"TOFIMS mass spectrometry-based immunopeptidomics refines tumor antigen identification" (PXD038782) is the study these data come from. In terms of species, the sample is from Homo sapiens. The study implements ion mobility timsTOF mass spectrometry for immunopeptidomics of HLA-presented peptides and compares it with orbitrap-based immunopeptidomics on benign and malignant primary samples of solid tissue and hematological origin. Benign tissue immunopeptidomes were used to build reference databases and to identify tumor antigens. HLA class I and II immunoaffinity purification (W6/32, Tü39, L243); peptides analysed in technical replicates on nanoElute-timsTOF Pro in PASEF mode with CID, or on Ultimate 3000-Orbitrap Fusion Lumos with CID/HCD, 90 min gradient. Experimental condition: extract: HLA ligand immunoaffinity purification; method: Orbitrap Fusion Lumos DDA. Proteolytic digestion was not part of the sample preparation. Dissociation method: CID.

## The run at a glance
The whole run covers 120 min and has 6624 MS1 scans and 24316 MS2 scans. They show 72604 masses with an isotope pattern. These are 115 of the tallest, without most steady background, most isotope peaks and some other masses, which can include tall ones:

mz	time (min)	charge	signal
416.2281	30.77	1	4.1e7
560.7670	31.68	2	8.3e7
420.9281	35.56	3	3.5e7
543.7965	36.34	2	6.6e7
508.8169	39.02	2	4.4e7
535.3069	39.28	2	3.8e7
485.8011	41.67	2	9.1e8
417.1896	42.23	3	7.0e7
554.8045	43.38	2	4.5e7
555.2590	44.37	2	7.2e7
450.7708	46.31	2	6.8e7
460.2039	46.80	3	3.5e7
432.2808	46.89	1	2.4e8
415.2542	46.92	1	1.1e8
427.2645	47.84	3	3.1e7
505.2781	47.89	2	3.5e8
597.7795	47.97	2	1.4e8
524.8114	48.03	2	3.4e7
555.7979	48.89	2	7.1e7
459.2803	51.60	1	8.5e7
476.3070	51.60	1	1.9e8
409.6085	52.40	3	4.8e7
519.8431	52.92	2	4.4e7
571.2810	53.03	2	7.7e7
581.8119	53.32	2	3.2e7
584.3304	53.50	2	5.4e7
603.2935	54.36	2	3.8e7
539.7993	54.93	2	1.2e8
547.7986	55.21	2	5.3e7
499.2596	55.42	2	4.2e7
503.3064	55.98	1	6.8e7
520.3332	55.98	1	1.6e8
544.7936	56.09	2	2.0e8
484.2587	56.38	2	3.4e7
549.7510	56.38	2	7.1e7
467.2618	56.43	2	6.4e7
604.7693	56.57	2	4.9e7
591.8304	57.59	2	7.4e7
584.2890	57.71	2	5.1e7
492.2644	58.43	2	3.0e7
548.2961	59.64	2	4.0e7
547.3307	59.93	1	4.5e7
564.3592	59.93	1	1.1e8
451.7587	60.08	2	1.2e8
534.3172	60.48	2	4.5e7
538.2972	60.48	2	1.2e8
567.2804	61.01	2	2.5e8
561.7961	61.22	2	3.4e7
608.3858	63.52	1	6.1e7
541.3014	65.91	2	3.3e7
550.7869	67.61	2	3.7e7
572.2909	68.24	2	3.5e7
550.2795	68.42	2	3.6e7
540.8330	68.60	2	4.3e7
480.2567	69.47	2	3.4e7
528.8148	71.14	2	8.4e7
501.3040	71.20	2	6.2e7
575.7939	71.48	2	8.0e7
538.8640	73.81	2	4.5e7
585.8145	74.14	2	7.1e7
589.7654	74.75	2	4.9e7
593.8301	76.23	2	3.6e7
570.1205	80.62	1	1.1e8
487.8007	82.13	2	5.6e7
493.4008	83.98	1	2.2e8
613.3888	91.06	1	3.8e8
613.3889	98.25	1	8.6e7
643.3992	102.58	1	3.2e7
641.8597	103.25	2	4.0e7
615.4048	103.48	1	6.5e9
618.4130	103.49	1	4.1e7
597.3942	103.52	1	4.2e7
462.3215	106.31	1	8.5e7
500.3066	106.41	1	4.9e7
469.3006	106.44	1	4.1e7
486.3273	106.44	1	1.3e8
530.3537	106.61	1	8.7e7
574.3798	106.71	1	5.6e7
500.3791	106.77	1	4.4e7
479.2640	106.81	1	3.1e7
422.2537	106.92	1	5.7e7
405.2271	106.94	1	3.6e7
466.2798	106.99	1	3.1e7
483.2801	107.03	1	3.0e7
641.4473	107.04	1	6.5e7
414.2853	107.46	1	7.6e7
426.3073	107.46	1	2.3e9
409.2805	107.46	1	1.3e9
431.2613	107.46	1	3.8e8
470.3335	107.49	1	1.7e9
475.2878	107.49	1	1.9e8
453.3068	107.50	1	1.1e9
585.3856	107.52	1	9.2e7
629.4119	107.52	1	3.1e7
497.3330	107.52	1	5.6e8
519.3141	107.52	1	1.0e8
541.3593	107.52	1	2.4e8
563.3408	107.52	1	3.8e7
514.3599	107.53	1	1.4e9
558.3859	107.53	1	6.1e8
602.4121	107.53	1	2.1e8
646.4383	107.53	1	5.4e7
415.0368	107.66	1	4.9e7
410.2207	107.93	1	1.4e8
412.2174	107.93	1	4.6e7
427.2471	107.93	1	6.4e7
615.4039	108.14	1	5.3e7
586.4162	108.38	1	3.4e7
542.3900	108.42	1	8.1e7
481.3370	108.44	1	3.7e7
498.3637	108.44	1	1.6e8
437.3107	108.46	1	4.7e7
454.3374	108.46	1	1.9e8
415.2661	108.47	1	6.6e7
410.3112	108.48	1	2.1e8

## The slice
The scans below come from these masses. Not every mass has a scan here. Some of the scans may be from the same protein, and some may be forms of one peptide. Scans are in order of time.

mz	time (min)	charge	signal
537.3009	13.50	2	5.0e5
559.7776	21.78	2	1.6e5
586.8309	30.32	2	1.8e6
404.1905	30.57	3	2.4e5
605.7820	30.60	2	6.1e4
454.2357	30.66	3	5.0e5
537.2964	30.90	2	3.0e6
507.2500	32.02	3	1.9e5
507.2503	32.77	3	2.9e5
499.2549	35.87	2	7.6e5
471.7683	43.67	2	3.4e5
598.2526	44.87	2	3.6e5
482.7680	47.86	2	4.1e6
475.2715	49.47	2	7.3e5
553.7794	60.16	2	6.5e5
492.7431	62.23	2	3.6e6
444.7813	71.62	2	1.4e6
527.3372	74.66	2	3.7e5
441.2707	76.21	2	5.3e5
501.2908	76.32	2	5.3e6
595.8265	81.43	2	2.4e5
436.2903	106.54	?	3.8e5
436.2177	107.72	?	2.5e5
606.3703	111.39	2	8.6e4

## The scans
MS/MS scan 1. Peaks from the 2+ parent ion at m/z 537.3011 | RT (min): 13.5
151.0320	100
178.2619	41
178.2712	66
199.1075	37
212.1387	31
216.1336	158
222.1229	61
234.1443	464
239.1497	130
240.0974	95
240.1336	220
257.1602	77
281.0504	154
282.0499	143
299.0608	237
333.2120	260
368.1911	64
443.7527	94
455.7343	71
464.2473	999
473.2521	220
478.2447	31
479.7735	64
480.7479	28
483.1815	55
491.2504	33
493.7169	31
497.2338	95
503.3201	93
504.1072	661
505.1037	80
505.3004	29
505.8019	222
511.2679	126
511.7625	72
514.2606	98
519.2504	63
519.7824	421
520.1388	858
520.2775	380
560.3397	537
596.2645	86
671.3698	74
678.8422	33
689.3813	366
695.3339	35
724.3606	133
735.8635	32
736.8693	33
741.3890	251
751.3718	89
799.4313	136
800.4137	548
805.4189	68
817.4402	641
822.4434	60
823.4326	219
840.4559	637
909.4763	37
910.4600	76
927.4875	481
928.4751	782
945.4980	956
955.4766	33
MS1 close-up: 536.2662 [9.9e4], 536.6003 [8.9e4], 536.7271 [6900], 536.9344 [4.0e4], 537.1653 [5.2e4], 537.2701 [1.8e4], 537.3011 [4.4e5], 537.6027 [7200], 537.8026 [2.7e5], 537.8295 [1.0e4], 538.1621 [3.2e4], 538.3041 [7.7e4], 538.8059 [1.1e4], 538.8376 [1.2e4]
Labelled peaks: 234.14 (y(2)) | 333.21 (y(3)) | 503.32 (y(5)) | 560.34 (y(6)) | 689.38 (y(7)) | 817.44 (y(8)) | 945.50 (y(9)) | 473.25 (y(9)++) | 257.16 (b(2)) | 514.26 (b(4)) | 741.39 (b(7)) | 840.46 (b(8)) | 927.49 (b(9)) | 464.25 (b(9)++) | 216.13 (y(2)-H2O) | 671.37 (y(7)-H2O) | 799.43 (y(8)-H2O) | 800.41 (y(8)-NH3) | 928.48 (y(9)-NH3) | 239.15 (b(2)-H2O) | 240.13 (b(2)-NH3) | 368.19 (b(3)-NH3) | 497.23 (b(4)-NH3) | 724.36 (b(7)-NH3) | 822.44 (b(8)-H2O) | 823.43 (b(8)-NH3) | 909.48 (b(9)-H2O) | 910.46 (b(9)-NH3) | 455.73 (b(9)-NH3++)
Peptide call: KQQEGGIVSK
Posterior probability: 0.99

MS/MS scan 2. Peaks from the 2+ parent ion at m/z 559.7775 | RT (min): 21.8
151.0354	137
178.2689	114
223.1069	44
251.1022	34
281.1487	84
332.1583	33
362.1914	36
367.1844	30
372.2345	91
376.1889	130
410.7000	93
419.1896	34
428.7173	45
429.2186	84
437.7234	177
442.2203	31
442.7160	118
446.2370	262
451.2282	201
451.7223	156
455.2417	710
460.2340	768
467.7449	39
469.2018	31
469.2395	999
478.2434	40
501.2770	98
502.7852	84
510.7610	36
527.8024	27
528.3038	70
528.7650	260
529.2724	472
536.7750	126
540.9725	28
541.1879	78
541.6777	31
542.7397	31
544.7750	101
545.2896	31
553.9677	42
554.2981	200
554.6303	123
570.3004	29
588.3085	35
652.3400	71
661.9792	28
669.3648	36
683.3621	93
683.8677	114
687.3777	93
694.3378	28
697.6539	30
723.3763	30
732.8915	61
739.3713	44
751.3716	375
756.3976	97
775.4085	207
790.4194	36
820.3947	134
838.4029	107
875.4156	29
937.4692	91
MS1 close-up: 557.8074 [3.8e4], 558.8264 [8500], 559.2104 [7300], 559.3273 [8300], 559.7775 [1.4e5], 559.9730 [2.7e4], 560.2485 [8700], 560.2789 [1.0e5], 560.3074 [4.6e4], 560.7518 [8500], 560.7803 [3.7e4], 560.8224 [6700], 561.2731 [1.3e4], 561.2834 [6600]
Labelled peaks: 281.15 (y(2)) | 875.42 (y(7)) | 372.23 (b(3)) | 501.28 (b(4)) | 588.31 (b(5)) | 751.37 (b(6)) | 376.19 (b(6)++) | 838.40 (b(7)) | 937.47 (b(8)) | 469.24 (b(8)++) | 570.30 (b(5)-H2O) | 367.18 (b(6)-H2O++) | 820.39 (b(7)-H2O) | 410.70 (b(7)-H2O++) | 460.23 (b(8)-H2O++) | 723.38 (a(6))
Peptide call: SRKESYSVY
Posterior probability: 0.99

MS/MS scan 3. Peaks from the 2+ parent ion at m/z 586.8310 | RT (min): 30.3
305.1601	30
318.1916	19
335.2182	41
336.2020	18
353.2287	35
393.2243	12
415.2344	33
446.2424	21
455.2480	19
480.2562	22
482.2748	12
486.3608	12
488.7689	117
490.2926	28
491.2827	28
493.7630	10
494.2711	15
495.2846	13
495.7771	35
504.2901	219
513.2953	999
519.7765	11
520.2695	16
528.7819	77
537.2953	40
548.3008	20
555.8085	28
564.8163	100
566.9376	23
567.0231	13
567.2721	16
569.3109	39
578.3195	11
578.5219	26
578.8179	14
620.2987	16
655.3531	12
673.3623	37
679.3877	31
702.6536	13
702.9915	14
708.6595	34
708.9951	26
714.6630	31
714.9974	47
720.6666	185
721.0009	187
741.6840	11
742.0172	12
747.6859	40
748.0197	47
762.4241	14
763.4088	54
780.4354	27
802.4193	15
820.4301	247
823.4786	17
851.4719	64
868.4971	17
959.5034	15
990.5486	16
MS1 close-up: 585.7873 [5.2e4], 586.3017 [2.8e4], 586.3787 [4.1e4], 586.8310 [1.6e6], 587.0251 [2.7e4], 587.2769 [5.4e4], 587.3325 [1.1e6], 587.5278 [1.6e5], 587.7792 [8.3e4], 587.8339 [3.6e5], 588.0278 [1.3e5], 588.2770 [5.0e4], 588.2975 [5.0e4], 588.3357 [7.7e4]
Labelled peaks: 393.22 (y(3)) | 494.27 (y(4)) | 763.41 (y(7)) | 820.43 (y(8)) | 488.77 (y(9)++) | 537.30 (y(10)++) | 353.23 (b(3)) | 679.39 (b(7)) | 780.44 (b(8)) | 851.47 (b(9)) | 504.29 (b(10)++) | 305.16 (y(2)-NH3) | 802.42 (y(8)-H2O) | 959.50 (y(9)-NH3) | 480.26 (y(9)-NH3++) | 528.78 (y(10)-NH3++) | 335.22 (b(3)-H2O) | 336.20 (b(3)-NH3) | 762.42 (b(8)-H2O) | 990.55 (b(10)-NH3) | 495.28 (b(10)-H2O++) | 495.78 (b(10)-NH3++) | 823.48 (a(9)) | 578.32 (prec-NH3++) | 578.82 (prec-NH3++ 13C)
Peptide call: VPRGPTATARF
Posterior probability: 0.99

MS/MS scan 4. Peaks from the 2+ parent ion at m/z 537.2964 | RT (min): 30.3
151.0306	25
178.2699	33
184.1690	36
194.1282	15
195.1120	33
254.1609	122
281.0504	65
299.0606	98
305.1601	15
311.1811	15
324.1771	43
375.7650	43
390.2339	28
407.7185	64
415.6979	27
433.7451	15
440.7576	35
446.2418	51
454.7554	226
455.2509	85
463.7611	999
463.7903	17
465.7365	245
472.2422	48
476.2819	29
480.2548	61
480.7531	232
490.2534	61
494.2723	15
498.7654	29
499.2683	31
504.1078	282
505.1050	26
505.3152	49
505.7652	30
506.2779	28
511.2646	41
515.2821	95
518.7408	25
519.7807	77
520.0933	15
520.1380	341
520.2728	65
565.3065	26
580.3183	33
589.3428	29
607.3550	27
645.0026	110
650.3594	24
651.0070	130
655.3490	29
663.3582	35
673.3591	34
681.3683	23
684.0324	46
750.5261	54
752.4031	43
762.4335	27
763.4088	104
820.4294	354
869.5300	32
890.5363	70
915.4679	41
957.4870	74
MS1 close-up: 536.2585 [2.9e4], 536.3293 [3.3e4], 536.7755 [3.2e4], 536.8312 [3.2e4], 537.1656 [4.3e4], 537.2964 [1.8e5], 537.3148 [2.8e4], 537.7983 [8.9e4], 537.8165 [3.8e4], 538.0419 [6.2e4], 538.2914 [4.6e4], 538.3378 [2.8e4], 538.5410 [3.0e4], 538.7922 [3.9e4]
Compared with scan 3, this peptide measures about 99.07 Da lighter. Shared peaks include that scan's y(4), y(7) and y(8). Shifted by that mass, divided by the ion's charge: scan 3's b(3) to 254.16 (b(2) here), b(7) to 580.32 (b(6) here), b(8) to 681.37 (b(7) here), b(9) to 752.40 (b(8) here), b(10)++ to 454.76 (b(9)++ here).
Labelled peaks: 494.27 (y(4)) | 565.31 (y(5)) | 763.41 (y(7)) | 820.43 (y(8)) | 254.16 (b(2)) | 311.18 (b(3)) | 580.32 (b(6)) | 681.37 (b(7)) | 752.40 (b(8)) | 454.76 (b(9)++) | 305.16 (y(2)-NH3) | 480.25 (y(9)-NH3++) | 663.36 (b(7)-H2O) | 446.24 (b(9)-NH3++)
Peptide call: PRGPTATARF
Posterior probability: 0.99

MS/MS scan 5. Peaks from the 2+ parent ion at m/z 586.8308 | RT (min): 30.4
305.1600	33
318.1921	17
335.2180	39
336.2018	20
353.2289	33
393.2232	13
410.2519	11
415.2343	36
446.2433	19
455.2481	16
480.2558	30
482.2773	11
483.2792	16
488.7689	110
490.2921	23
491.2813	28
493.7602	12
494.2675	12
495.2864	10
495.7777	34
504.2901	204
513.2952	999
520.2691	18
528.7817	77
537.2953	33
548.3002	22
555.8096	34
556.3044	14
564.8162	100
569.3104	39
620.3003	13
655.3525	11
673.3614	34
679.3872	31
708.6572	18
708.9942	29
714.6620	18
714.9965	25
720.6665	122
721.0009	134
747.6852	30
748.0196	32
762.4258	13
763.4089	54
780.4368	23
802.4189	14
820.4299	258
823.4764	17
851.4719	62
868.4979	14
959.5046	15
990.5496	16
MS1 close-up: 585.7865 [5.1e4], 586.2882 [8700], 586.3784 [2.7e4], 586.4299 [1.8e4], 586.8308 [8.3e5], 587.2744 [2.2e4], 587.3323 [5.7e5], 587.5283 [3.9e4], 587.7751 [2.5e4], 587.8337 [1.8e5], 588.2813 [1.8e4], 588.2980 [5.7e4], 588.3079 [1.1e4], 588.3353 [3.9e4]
The same precursor as scan 3 and at about the same time. Recurring here: scan 3's b(9), b(10)++, y(3), y(4), y(7), y(8), y(9)++ and y(10)++.
Labelled peaks: 393.22 (y(3)) | 494.27 (y(4)) | 763.41 (y(7)) | 820.43 (y(8)) | 488.77 (y(9)++) | 537.30 (y(10)++) | 353.23 (b(3)) | 410.25 (b(4)) | 679.39 (b(7)) | 780.44 (b(8)) | 851.47 (b(9)) | 504.29 (b(10)++) | 305.16 (y(2)-NH3) | 802.42 (y(8)-H2O) | 959.50 (y(9)-NH3) | 480.26 (y(9)-NH3++) | 528.78 (y(10)-NH3++) | 335.22 (b(3)-H2O) | 336.20 (b(3)-NH3) | 762.43 (b(8)-H2O) | 990.55 (b(10)-NH3) | 495.29 (b(10)-H2O++) | 495.78 (b(10)-NH3++) | 823.48 (a(9))
Peptide call: VPRGPTATARF
Posterior probability: 0.99

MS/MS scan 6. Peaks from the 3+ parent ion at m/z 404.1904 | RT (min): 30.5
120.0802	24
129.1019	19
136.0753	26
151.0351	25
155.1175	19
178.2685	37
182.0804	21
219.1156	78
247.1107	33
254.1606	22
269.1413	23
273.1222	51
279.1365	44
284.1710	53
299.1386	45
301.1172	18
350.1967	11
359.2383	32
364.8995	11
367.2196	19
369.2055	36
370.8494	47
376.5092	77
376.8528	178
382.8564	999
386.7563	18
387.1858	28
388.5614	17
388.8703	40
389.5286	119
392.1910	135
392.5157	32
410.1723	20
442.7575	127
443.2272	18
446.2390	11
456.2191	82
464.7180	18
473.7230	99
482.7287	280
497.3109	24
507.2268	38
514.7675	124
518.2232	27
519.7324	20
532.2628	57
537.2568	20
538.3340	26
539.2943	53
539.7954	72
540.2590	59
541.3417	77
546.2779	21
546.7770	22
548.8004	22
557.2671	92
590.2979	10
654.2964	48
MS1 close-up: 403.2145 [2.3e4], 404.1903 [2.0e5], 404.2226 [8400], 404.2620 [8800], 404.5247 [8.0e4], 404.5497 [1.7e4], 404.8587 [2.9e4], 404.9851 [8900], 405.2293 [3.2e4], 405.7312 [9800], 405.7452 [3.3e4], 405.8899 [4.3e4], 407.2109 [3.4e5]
Labelled peaks: 284.17 (y(2)) | 456.22 (y(4)) | 557.27 (y(5)) | 279.14 (y(5)++) | 482.73 (y(8)++) | 532.26 (y(9)++) | 247.11 (b(2)) | 410.17 (b(3)) | 507.23 (b(4)) | 654.30 (b(5)) | 129.10 (y(1)-H2O) | 392.19 (y(7)-H2O++) | 473.72 (y(8)-H2O++) | 443.23 (b(4)-CH4SO) | 590.30 (b(5)-CH4SO) | 219.12 (a(2)) | 382.86 (prec-CH4SO+++) | 518.22 (internal-PFTGD) | 120.08 (immonium F) | 136.08 (immonium Y)
Peptide call: M(ox)VYPFTGDHK
Posterior probability: 0.99

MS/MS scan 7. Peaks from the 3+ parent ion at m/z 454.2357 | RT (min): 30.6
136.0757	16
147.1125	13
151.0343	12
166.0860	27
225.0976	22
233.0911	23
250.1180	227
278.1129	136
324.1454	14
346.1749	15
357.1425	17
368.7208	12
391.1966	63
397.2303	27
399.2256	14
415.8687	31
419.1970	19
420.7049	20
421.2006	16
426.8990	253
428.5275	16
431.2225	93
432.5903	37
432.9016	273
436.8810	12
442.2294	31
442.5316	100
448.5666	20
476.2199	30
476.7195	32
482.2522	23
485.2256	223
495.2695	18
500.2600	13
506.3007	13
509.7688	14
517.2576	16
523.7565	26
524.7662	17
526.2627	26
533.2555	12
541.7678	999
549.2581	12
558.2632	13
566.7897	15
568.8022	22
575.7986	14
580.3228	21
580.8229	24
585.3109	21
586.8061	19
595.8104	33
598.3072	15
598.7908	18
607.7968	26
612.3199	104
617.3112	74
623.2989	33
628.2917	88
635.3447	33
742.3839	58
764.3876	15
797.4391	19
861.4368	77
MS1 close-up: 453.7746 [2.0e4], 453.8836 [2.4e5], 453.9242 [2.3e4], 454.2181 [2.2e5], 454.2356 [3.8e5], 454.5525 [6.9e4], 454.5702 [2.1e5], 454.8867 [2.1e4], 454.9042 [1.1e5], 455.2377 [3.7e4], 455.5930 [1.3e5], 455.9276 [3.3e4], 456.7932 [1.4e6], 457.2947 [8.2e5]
Labelled peaks: 147.11 (y(1)) | 506.30 (y(4)) | 635.34 (y(5)) | 764.39 (y(6)) | 861.44 (y(7)) | 431.22 (y(7)++) | 495.27 (y(8)++) | 568.80 (y(9)++) | 612.32 (y(10)++) | 225.10 (b(2)) | 500.26 (b(4)) | 558.26 (b(9)++) | 607.80 (b(10)++) | 797.44 (y(7)-CH4SO) | 399.23 (y(7)-CH4SO++) | 580.32 (y(10)-CH4SO++) | 482.25 (b(4)-H2O) | 419.20 (b(7)-H2O++) | 549.26 (b(9)-H2O++) | 598.79 (b(10)-H2O++) | 432.90 (prec-CH4SO+++) | 580.82 (y(10)-CH4SO++ 13C)
Peptide call: HSFKPEELM(ox)VK
Posterior probability: 0.90

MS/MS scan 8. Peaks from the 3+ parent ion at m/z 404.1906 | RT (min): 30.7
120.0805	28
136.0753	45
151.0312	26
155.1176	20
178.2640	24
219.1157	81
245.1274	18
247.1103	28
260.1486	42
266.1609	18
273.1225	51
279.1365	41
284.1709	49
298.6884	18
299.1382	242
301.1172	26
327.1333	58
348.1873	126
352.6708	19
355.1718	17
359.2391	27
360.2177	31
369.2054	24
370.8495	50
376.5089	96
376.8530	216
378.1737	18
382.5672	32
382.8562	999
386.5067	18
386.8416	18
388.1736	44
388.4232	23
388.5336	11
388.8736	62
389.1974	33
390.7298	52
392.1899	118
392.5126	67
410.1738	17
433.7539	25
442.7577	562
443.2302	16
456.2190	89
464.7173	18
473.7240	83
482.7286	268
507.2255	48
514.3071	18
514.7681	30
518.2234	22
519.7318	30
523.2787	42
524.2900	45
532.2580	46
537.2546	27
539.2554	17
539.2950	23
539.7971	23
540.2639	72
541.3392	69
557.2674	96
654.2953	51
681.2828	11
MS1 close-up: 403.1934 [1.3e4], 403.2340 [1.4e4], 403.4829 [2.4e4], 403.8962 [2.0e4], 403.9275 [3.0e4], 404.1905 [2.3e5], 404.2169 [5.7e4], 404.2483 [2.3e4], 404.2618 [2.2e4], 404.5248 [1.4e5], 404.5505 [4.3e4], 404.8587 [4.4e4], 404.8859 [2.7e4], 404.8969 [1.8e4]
The same precursor as scan 6 and at about the same time. The peaks in common include that scan's b(4), b(5), y(2), y(4), y(5), y(5)++, y(8)++ and y(9)++.
Labelled peaks: 284.17 (y(2)) | 456.22 (y(4)) | 557.27 (y(5)) | 279.14 (y(5)++) | 352.67 (y(6)++) | 482.73 (y(8)++) | 532.26 (y(9)++) | 247.11 (b(2)) | 410.17 (b(3)) | 507.23 (b(4)) | 654.30 (b(5)) | 266.16 (y(2)-H2O) | 539.26 (y(5)-H2O) | 392.19 (y(7)-H2O++) | 473.72 (y(8)-H2O++) | 443.23 (b(4)-CH4SO) | 219.12 (a(2)) | 382.86 (prec-CH4SO+++) | 518.22 (internal-PFTGD) | 120.08 (immonium F) | 136.08 (immonium Y)
Peptide call: M(ox)VYPFTGDHK
Posterior probability: 0.99

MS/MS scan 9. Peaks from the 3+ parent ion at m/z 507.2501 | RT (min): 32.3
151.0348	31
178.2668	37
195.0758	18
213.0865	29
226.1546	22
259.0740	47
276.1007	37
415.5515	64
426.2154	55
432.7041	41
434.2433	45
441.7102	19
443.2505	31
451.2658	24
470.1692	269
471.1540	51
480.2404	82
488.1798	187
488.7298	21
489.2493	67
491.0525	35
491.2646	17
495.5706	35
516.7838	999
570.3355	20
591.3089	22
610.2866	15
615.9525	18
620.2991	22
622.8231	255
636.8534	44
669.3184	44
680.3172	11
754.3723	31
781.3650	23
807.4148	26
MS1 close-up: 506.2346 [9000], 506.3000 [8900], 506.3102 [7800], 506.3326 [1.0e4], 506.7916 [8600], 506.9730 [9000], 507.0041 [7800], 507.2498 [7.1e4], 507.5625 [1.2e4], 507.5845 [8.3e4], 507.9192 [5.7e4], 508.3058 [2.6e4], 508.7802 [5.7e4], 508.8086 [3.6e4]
Labelled peaks: 807.41 (y(6)) | 516.78 (y(8)++) | 622.82 (y(10)++) | 415.55 (y(10)+++) | 276.10 (b(2)) | 488.18 (b(4)) | 259.07 (b(2)-NH3) | 470.17 (b(4)-H2O) | 471.15 (b(4)-NH3) | 669.32 (b(11)-NH3++) | 213.09 (internal-PD) | 226.15 (internal-PK)
Peptide call: QM(ox)PDPKTFKQHF
Posterior probability: 0.90

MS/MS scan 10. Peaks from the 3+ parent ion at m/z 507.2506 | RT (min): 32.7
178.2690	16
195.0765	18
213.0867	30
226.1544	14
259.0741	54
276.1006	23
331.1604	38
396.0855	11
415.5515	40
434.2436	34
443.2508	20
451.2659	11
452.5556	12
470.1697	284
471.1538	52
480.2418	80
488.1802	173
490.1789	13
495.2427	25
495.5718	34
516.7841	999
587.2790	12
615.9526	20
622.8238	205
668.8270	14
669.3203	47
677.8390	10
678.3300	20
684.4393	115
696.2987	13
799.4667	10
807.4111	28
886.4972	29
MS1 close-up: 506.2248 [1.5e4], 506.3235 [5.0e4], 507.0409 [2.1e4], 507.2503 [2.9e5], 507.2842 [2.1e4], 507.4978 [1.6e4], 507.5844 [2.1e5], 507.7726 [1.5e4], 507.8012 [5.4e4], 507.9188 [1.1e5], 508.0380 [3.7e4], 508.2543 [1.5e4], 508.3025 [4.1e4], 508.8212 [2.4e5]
Same precursor as scan 9 and at about the same time. The peaks in common include that scan's b(2), b(4), y(6), y(8)++, y(10)++ and y(10)+++.
Labelled peaks: 807.41 (y(6)) | 516.78 (y(8)++) | 622.82 (y(10)++) | 415.55 (y(10)+++) | 276.10 (b(2)) | 488.18 (b(4)) | 259.07 (b(2)-NH3) | 470.17 (b(4)-H2O) | 471.15 (b(4)-NH3) | 696.30 (b(6)-NH3) | 668.83 (b(11)-H2O++) | 669.32 (b(11)-NH3++) | 213.09 (internal-PD) | 226.15 (internal-PK)
Peptide call: QM(ox)PDPKTFKQHF
Posterior probability: 0.90

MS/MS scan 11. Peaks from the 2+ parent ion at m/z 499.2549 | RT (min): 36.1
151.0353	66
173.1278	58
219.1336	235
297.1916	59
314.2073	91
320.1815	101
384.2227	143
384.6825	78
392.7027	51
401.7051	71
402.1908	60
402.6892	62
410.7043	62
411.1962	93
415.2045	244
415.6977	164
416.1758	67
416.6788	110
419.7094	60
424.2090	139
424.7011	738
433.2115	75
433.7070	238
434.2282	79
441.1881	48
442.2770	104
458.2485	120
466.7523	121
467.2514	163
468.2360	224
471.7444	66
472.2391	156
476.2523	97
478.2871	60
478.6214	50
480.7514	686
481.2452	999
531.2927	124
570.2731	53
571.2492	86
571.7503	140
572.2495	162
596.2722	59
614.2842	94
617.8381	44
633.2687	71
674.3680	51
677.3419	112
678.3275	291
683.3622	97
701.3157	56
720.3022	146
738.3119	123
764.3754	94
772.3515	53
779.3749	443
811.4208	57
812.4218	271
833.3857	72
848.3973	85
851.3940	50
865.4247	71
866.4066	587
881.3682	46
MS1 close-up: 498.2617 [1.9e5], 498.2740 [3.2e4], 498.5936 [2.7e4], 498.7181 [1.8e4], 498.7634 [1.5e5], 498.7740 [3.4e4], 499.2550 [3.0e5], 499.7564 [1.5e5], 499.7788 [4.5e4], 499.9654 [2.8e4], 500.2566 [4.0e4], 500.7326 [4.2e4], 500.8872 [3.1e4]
Labelled peaks: 219.13 (y(2)) | 320.18 (y(3)) | 614.28 (y(5)) | 701.32 (y(6)) | 772.35 (y(7)) | 297.19 (b(3)) | 384.22 (b(4)) | 531.29 (b(5)) | 678.33 (b(6)) | 779.37 (b(7)) | 866.41 (b(8)) | 433.71 (b(8)++) | 596.27 (y(5)-H2O) | 851.39 (y(8)-H2O) | 848.40 (b(8)-H2O) | 424.70 (b(8)-H2O++) | 467.25 (prec-CH4SO++)
Peptide call: KPASFM(ox)TSI
Posterior probability: 0.99

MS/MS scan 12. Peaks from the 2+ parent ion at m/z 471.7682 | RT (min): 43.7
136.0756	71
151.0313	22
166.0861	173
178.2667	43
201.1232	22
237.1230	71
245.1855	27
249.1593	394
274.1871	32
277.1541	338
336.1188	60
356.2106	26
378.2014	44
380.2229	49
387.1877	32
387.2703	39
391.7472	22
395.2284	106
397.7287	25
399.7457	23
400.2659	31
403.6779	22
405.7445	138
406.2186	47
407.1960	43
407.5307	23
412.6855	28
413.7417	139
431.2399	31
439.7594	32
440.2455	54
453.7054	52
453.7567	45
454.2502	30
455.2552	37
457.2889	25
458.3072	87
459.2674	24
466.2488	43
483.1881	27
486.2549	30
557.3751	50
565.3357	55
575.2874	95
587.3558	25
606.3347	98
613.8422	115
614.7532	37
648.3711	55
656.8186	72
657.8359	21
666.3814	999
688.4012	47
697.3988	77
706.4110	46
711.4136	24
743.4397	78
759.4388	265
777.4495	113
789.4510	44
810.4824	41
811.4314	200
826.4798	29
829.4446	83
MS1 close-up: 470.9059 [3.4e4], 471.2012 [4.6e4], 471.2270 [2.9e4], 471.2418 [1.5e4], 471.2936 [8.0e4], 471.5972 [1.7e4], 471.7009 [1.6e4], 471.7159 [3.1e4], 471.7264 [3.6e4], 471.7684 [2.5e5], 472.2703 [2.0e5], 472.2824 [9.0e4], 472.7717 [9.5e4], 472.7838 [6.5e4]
Labelled peaks: 166.09 (y(1)) | 237.12 (y(2)) | 565.34 (y(5)) | 666.38 (y(6)) | 829.44 (y(7)) | 277.15 (b(2)) | 378.20 (b(3)) | 706.41 (b(6)) | 777.45 (b(7)) | 648.37 (y(6)-H2O) | 811.43 (y(7)-H2O) | 406.22 (y(7)-H2O++) | 587.36 (b(5)-H2O) | 688.40 (b(6)-H2O) | 759.44 (b(7)-H2O) | 380.22 (b(7)-H2O++) | 249.16 (a(2)) | 201.12 (internal-VT) | 136.08 (immonium Y)
Peptide call: IYTKVTAF
Posterior probability: 0.99
Looks chimeric with: DGYFGGARV/2 at m/z 471.23, with 274.19 (y(2)) | 336.12 (b(3)) | 459.27 (y(5)) | 483.19 (b(4)) | 606.33 (y(6))

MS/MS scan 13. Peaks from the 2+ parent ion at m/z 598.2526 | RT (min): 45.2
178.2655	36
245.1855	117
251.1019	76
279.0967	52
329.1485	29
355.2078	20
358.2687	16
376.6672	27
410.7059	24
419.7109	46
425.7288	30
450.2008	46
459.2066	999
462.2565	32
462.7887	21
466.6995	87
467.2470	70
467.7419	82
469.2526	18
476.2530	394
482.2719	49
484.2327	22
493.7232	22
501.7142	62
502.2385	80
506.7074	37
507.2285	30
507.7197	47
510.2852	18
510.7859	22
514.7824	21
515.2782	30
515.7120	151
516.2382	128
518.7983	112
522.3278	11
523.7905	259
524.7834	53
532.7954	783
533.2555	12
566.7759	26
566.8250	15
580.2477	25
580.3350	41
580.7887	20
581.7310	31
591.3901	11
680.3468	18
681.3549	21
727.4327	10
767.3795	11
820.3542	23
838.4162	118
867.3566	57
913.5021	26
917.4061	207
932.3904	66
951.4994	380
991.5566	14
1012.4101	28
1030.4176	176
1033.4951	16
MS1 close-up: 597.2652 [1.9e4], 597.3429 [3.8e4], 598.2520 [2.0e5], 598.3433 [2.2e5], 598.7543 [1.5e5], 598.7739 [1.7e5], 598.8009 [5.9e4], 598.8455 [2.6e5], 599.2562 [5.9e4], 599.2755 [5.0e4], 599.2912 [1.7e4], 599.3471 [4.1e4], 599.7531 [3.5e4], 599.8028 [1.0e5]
Labelled peaks: 329.15 (y(2)) | 820.35 (y(6)) | 917.41 (y(7)) | 459.21 (y(7)++) | 279.10 (b(2)) | 867.36 (b(7)) | 1030.42 (b(8)) | 515.71 (b(8)++) | 450.20 (y(7)-H2O++) | 1012.41 (b(8)-H2O) | 506.71 (b(8)-H2O++) | 251.10 (a(2)) | 476.25 (internal-YPSK)
Peptide call: DYPSKM(ox)EYF
Posterior probability: 0.99
Looks chimeric with: TPRNPNSAILL/2 at m/z 598.34, with 245.19 (y(2)) | 355.21 (b(3)) | 358.27 (y(3)) | 469.25 (b(4)) | 680.35 (b(6)) | 727.43 (y(7)) | 767.38 (b(7)) | 838.42 (b(8)) | 951.50 (b(9))

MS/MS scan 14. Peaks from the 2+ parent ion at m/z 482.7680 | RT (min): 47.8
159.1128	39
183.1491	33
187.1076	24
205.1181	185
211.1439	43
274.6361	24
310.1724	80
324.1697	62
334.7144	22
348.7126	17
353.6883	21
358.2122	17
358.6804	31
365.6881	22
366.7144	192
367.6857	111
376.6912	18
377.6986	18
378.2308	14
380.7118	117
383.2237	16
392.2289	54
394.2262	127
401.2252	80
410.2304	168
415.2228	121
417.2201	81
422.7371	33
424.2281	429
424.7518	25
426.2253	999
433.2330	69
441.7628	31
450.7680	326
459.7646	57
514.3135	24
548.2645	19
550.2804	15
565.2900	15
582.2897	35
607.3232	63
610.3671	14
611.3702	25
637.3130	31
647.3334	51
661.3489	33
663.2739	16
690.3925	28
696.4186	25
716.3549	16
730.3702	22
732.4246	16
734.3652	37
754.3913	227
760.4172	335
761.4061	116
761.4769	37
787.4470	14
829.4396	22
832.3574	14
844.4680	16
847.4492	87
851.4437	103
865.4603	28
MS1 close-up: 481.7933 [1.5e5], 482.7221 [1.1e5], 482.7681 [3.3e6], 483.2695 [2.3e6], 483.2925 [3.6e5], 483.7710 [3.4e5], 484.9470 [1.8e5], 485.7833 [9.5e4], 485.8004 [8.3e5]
Labelled peaks: 205.12 (y(2)) | 607.32 (y(5)) | 754.39 (y(6)) | 377.70 (y(6)++) | 851.44 (y(7)) | 426.23 (y(7)++) | 211.14 (b(2)) | 358.21 (b(3)) | 514.31 (b(4)) | 661.35 (b(5)) | 760.42 (b(6)) | 380.71 (b(6)++) | 847.45 (b(7)) | 424.23 (b(7)++) | 187.11 (y(2)-H2O) | 690.39 (y(6)-CH4SO) | 787.45 (y(7)-CH4SO) | 394.23 (y(7)-CH4SO++) | 417.22 (y(7)-H2O++) | 696.42 (b(6)-CH4SO) | 829.44 (b(7)-H2O) | 415.22 (b(7)-H2O++) | 183.15 (a(2)) | 732.42 (a(6)) | 450.77 (prec-CH4SO++) | 548.26 (internal-PFRM(ox)) | 550.28 (internal-FRM(ox)V) | 647.33 (internal-PFRM(ox)V) | 734.37 (internal-PFRM(ox)VS)
Peptide call: LPFRM(ox)VSV
Posterior probability: 0.99

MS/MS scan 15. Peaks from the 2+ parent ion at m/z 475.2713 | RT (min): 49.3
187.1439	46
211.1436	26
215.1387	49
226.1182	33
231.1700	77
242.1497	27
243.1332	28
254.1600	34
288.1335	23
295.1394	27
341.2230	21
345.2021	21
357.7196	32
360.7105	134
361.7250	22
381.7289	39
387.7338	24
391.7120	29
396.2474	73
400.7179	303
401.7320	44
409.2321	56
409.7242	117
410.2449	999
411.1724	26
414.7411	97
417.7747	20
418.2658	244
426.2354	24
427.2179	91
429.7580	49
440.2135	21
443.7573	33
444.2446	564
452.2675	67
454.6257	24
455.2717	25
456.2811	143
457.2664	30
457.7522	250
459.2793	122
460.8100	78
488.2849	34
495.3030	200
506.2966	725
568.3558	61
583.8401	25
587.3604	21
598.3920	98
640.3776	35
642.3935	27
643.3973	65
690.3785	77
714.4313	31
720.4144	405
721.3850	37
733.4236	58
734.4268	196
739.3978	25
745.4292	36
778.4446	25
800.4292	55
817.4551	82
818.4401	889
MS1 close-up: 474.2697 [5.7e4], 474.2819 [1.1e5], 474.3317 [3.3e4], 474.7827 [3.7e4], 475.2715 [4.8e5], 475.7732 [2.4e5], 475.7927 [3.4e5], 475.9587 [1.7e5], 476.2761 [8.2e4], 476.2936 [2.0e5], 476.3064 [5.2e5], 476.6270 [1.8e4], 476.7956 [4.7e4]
Labelled peaks: 444.24 (y(4)) | 739.40 (y(7)) | 211.14 (b(2)) | 506.30 (b(5)) | 690.38 (b(7)) | 818.44 (b(8)) | 242.15 (y(2)-H2O) | 243.13 (y(2)-NH3) | 426.24 (y(4)-H2O) | 427.22 (y(4)-NH3) | 721.39 (y(7)-H2O) | 488.28 (b(5)-H2O) | 800.43 (b(8)-H2O)
Peptide call: LPPPTPSQI
Posterior probability: 0.99

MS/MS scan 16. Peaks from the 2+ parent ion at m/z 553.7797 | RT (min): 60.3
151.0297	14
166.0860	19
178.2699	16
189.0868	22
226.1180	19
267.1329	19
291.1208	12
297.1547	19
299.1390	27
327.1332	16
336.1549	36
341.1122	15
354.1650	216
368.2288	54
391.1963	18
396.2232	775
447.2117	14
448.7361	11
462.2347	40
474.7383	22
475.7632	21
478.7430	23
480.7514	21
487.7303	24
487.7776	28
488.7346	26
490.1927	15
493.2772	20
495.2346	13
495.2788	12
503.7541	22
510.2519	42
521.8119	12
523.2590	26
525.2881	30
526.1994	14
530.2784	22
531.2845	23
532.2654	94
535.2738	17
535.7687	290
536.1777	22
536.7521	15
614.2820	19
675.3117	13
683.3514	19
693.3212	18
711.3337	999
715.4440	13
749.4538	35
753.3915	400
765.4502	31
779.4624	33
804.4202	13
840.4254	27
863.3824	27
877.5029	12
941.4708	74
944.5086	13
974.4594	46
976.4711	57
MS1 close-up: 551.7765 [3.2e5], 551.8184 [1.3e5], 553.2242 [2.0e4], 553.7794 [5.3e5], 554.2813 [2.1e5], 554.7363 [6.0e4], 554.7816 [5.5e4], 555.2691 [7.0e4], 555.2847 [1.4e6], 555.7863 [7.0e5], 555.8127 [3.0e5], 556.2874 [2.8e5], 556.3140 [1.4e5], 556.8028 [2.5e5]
Labelled peaks: 166.09 (y(1)) | 267.13 (y(2)) | 354.17 (y(3)) | 614.28 (y(5)) | 711.33 (y(6)) | 297.15 (b(3)) | 396.22 (b(4)) | 493.28 (b(5)) | 753.39 (b(7)) | 840.43 (b(8)) | 941.47 (b(9)) | 336.15 (y(3)-H2O) | 693.32 (y(6)-H2O) | 368.23 (a(4)) | 189.09 (internal-ST) | 226.12 (internal-PQ)
Peptide call: APQVPPYSTF
Posterior probability: 0.99

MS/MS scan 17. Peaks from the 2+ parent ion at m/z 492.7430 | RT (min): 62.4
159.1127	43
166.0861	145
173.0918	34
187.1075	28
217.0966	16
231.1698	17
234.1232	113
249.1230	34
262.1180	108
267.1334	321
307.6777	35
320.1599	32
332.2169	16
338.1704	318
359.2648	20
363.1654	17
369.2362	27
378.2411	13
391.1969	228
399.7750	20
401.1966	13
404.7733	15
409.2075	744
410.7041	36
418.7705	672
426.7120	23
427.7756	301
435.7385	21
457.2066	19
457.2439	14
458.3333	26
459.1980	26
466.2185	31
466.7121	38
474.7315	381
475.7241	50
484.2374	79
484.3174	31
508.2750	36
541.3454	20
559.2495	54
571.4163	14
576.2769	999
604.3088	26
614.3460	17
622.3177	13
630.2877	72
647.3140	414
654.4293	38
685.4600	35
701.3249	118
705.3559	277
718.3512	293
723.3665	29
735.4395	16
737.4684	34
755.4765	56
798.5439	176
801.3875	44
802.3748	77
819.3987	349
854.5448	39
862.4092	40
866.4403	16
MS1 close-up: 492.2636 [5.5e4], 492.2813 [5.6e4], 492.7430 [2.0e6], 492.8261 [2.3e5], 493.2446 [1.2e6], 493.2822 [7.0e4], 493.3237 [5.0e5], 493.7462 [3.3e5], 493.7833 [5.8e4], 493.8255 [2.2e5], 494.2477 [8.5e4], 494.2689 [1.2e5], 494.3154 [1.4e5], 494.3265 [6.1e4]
Labelled peaks: 166.09 (y(1)) | 267.13 (y(2)) | 338.17 (y(3)) | 409.21 (y(4)) | 508.28 (y(5)) | 622.32 (y(6)) | 723.37 (y(7)) | 262.12 (b(2)) | 363.17 (b(3)) | 576.28 (b(5)) | 647.31 (b(6)) | 718.35 (b(7)) | 819.40 (b(8)) | 249.12 (y(2)-H2O) | 320.16 (y(3)-H2O) | 391.20 (y(4)-H2O) | 604.31 (y(6)-H2O) | 705.36 (y(7)-H2O) | 459.20 (b(4)-H2O) | 559.25 (b(5)-NH3) | 630.29 (b(6)-NH3) | 701.32 (b(7)-NH3) | 801.39 (b(8)-H2O) | 802.37 (b(8)-NH3) | 234.12 (a(2)) | 173.09 (internal-AT)
Peptide call: NFTNVAATF
Posterior probability: 0.99
Looks chimeric with: SVLNLVIVK/2 at m/z 492.83, with 187.11 (b(2)) | 359.26 (y(3)) | 458.33 (y(4)) | 571.42 (y(5)) | 685.46 (y(6)) | 798.54 (y(7))

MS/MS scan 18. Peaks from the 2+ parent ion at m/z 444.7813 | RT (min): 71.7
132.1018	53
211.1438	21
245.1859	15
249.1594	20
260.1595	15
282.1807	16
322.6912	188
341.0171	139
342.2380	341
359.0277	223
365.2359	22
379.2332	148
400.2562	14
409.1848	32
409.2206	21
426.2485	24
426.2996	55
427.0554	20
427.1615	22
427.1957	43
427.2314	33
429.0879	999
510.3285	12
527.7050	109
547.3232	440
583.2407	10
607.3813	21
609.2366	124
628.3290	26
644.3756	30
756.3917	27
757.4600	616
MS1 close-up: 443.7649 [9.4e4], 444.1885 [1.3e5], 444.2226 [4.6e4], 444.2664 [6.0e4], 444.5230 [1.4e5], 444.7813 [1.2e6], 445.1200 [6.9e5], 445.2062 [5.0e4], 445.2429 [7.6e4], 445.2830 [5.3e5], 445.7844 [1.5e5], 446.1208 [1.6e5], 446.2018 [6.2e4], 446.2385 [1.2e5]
Labelled peaks: 132.10 (y(1)) | 245.19 (y(2)) | 342.24 (y(3)) | 510.33 (y(5)) | 607.38 (y(6)) | 211.14 (b(2)) | 282.18 (b(3)) | 379.23 (b(4)) | 547.32 (b(6)) | 644.38 (b(7)) | 757.46 (b(8))
Peptide call: LPAPPAPLL
Posterior probability: 0.98

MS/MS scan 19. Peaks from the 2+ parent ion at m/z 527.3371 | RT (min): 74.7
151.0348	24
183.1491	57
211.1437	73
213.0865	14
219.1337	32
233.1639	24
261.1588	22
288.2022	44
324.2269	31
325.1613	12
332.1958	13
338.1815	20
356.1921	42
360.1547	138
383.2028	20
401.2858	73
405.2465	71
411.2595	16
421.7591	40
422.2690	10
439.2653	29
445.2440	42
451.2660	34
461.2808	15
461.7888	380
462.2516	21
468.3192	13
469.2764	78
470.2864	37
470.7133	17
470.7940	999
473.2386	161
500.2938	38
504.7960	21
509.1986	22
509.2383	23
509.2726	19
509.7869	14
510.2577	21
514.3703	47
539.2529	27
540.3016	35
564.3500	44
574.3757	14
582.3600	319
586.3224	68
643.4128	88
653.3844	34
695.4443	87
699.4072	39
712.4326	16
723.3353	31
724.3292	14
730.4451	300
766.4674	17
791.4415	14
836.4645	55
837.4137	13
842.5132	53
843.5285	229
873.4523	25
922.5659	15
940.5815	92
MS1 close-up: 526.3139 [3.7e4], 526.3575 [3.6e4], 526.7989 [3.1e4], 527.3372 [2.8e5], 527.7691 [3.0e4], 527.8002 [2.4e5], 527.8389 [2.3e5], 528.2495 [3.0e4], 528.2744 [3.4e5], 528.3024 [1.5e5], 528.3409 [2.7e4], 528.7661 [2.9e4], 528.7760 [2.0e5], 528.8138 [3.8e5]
Labelled peaks: 288.20 (y(2)) | 401.29 (y(3)) | 514.37 (y(4)) | 643.41 (y(5)) | 730.45 (y(6)) | 843.53 (y(7)) | 422.27 (y(7)++) | 940.58 (y(8)) | 470.79 (y(8)++) | 211.14 (b(2)) | 324.23 (b(3)) | 411.26 (b(4)) | 540.30 (b(5)) | 653.38 (b(6)) | 766.47 (b(7)) | 922.57 (b(8)) | 461.79 (b(8)++) | 712.43 (y(6)-H2O) | 183.15 (a(2))
Peptide call: IPLSEILRI
Posterior probability: 0.99
Looks chimeric with: DPFIIIHSI/2 at m/z 527.80, with 213.09 (b(2)) | 219.13 (y(2)) | 356.19 (y(3)) | 360.15 (b(3)) | 469.28 (y(4)) | 473.24 (b(4)) | 582.36 (y(5)) | 586.32 (b(5)) | 695.44 (y(6)) | 699.41 (b(6)) | 836.46 (b(7)) | 842.51 (y(7))

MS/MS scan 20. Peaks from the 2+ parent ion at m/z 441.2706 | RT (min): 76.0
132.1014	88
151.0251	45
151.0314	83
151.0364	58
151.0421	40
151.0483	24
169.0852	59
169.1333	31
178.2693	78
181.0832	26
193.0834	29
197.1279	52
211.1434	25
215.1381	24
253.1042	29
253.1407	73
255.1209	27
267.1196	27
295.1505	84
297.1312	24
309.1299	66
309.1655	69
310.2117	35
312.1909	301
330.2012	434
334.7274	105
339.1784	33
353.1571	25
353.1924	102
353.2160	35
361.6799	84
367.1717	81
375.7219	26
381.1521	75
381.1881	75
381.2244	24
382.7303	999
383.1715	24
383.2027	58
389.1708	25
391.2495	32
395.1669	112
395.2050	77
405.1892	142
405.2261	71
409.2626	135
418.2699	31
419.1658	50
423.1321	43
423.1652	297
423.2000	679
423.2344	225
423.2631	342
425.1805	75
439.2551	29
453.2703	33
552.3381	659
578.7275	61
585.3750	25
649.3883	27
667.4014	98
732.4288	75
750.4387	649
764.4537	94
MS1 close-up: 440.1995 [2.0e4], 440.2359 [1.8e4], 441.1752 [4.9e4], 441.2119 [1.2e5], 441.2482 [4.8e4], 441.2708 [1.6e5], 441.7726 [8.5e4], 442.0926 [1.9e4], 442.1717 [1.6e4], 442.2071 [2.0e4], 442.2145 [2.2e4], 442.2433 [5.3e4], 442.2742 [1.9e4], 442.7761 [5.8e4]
Labelled peaks: 132.10 (y(1)) | 330.20 (y(3)) | 197.13 (b(2)) | 310.21 (b(3)) | 439.26 (b(4)) | 552.34 (b(5)) | 649.39 (b(6)) | 750.44 (b(7)) | 215.14 (y(2)-H2O) | 312.19 (y(3)-H2O) | 667.40 (y(6)-H2O) | 764.45 (y(7)-H2O) | 732.43 (b(7)-H2O) | 169.13 (a(2)) | 453.27 (internal-PIEI)
Peptide call: VPIEIPTI
Posterior probability: 0.90
Could also be: PLDLLPTL [0.05]

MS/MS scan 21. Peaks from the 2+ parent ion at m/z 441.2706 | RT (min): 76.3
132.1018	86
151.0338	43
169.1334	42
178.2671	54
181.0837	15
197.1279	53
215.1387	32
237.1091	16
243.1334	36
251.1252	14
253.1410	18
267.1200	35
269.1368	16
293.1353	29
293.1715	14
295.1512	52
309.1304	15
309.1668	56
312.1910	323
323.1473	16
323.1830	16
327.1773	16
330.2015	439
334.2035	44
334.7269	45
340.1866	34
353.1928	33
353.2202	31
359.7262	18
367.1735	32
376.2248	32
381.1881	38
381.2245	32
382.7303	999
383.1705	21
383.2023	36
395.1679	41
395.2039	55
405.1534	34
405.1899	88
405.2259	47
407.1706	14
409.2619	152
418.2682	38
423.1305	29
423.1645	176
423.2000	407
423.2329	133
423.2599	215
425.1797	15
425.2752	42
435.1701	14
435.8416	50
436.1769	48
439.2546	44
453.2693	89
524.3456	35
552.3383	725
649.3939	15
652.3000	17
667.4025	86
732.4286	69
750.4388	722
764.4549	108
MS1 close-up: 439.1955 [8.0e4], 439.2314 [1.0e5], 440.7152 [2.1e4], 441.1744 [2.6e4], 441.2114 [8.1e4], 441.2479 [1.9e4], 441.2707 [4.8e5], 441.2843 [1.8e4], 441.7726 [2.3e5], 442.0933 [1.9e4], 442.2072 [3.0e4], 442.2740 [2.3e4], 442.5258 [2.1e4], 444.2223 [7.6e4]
The same precursor as scan 20 and at about the same time. Shared peaks include scan 20's b(2), b(4), b(5), b(6), b(7), y(1) and y(3).
Labelled peaks: 132.10 (y(1)) | 330.20 (y(3)) | 197.13 (b(2)) | 439.25 (b(4)) | 552.34 (b(5)) | 649.39 (b(6)) | 750.44 (b(7)) | 215.14 (y(2)-H2O) | 312.19 (y(3)-H2O) | 425.28 (y(4)-H2O) | 667.40 (y(6)-H2O) | 764.45 (y(7)-H2O) | 732.43 (b(7)-H2O) | 169.13 (a(2)) | 524.35 (a(5)) | 243.13 (internal-IE) | 340.19 (internal-PIE) | 453.27 (internal-PIEI)
Peptide call: VPIEIPTI
Posterior probability: 0.90

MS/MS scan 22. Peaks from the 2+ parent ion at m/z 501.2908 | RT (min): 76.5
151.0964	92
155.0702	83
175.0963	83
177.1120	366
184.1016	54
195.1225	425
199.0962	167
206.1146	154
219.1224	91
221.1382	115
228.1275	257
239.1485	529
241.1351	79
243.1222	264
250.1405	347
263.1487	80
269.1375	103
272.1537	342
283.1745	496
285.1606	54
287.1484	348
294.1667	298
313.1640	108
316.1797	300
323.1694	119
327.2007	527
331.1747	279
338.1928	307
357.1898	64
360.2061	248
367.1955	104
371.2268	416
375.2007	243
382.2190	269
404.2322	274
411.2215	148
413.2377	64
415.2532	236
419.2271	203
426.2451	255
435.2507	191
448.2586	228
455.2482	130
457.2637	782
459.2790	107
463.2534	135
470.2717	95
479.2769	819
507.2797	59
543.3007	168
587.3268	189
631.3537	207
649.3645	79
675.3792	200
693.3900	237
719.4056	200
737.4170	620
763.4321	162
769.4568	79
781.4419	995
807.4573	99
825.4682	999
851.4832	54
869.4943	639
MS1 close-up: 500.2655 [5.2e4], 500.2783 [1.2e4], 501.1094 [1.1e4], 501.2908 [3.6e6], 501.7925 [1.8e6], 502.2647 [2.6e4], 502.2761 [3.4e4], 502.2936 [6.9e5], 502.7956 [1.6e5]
Labelled peaks: none made
Peptide call: unidentified

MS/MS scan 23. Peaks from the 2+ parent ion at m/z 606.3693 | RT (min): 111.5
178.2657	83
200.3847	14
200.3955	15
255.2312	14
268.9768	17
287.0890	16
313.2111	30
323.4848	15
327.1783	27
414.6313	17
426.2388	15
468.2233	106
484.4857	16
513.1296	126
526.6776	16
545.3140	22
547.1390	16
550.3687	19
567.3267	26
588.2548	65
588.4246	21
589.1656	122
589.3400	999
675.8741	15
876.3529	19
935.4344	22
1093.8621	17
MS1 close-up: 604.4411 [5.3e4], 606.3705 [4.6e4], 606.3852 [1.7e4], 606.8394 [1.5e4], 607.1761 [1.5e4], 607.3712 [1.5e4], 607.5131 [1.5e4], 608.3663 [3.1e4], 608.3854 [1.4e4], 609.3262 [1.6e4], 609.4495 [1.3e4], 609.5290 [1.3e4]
Labelled peaks: none made
Peptide call: not identified

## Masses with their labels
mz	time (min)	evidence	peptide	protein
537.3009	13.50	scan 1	KQQEGGIVSK	HSPB8
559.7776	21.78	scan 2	SRKESYSVY	H2BC5 (or a close relative)
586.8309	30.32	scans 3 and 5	VPRGPTATARF	HSPB8
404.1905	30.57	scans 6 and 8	M(ox)VYPFTGDHK	ACLY
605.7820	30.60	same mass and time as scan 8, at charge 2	M(ox)VYPFTGDHK	ACLY
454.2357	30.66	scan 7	HSFKPEELM(ox)VK	HSPB8
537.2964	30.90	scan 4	PRGPTATARF	HSPB8
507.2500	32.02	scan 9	QM(ox)PDPKTFKQHF	ZNF706
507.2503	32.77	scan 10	QM(ox)PDPKTFKQHF	ZNF706
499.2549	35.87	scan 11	KPASFM(ox)TSI	ACLY
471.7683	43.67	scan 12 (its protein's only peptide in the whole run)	IYTKVTAF	F10 (rests on one peptide)
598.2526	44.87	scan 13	DYPSKM(ox)EYF	TUT7
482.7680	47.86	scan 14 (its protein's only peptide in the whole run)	LPFRM(ox)VSV	FPR3 (rests on one peptide)
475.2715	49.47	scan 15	LPPPTPSQI	TUT7
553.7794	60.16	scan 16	APQVPPYSTF	HSPB8
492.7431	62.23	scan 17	NFTNVAATF	ACLY
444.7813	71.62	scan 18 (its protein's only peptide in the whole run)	LPAPPAPLL	CHRD (rests on one peptide)
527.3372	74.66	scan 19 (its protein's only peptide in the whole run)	IPLSEILRI	PRKD3 (rests on one peptide)
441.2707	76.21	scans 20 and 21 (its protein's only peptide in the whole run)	VPIEIPTI	MRPS30 (rests on one peptide)
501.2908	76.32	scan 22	likely a PEG-type polymer or detergent, in a series 44.026 Da apart in neutral mass	-
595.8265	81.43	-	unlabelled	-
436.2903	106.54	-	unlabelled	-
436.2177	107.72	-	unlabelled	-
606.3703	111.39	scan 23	unlabelled	-

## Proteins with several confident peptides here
- Scans 1, 3, 4, 5, 7 and 16: 5 peptides of Heat shock protein beta-8 (HSPB8, Q9UJY1). These scans cover residues 69-79, 103-113, 128-137 and 168-177 of its 196 residues.
- Scans 6, 8, 11 and 17: 3 peptides of ATP-citrate synthase (ACLY, P53396). These scans cover residues 346-354, 529-538 and 836-844 of its 1101 residues.
- Scans 13 and 15: 2 peptides of Terminal uridylyltransferase 7 (TUT7, Q5VYS8). These scans cover residues 284-292 and 1321-1329 of its 1495 residues.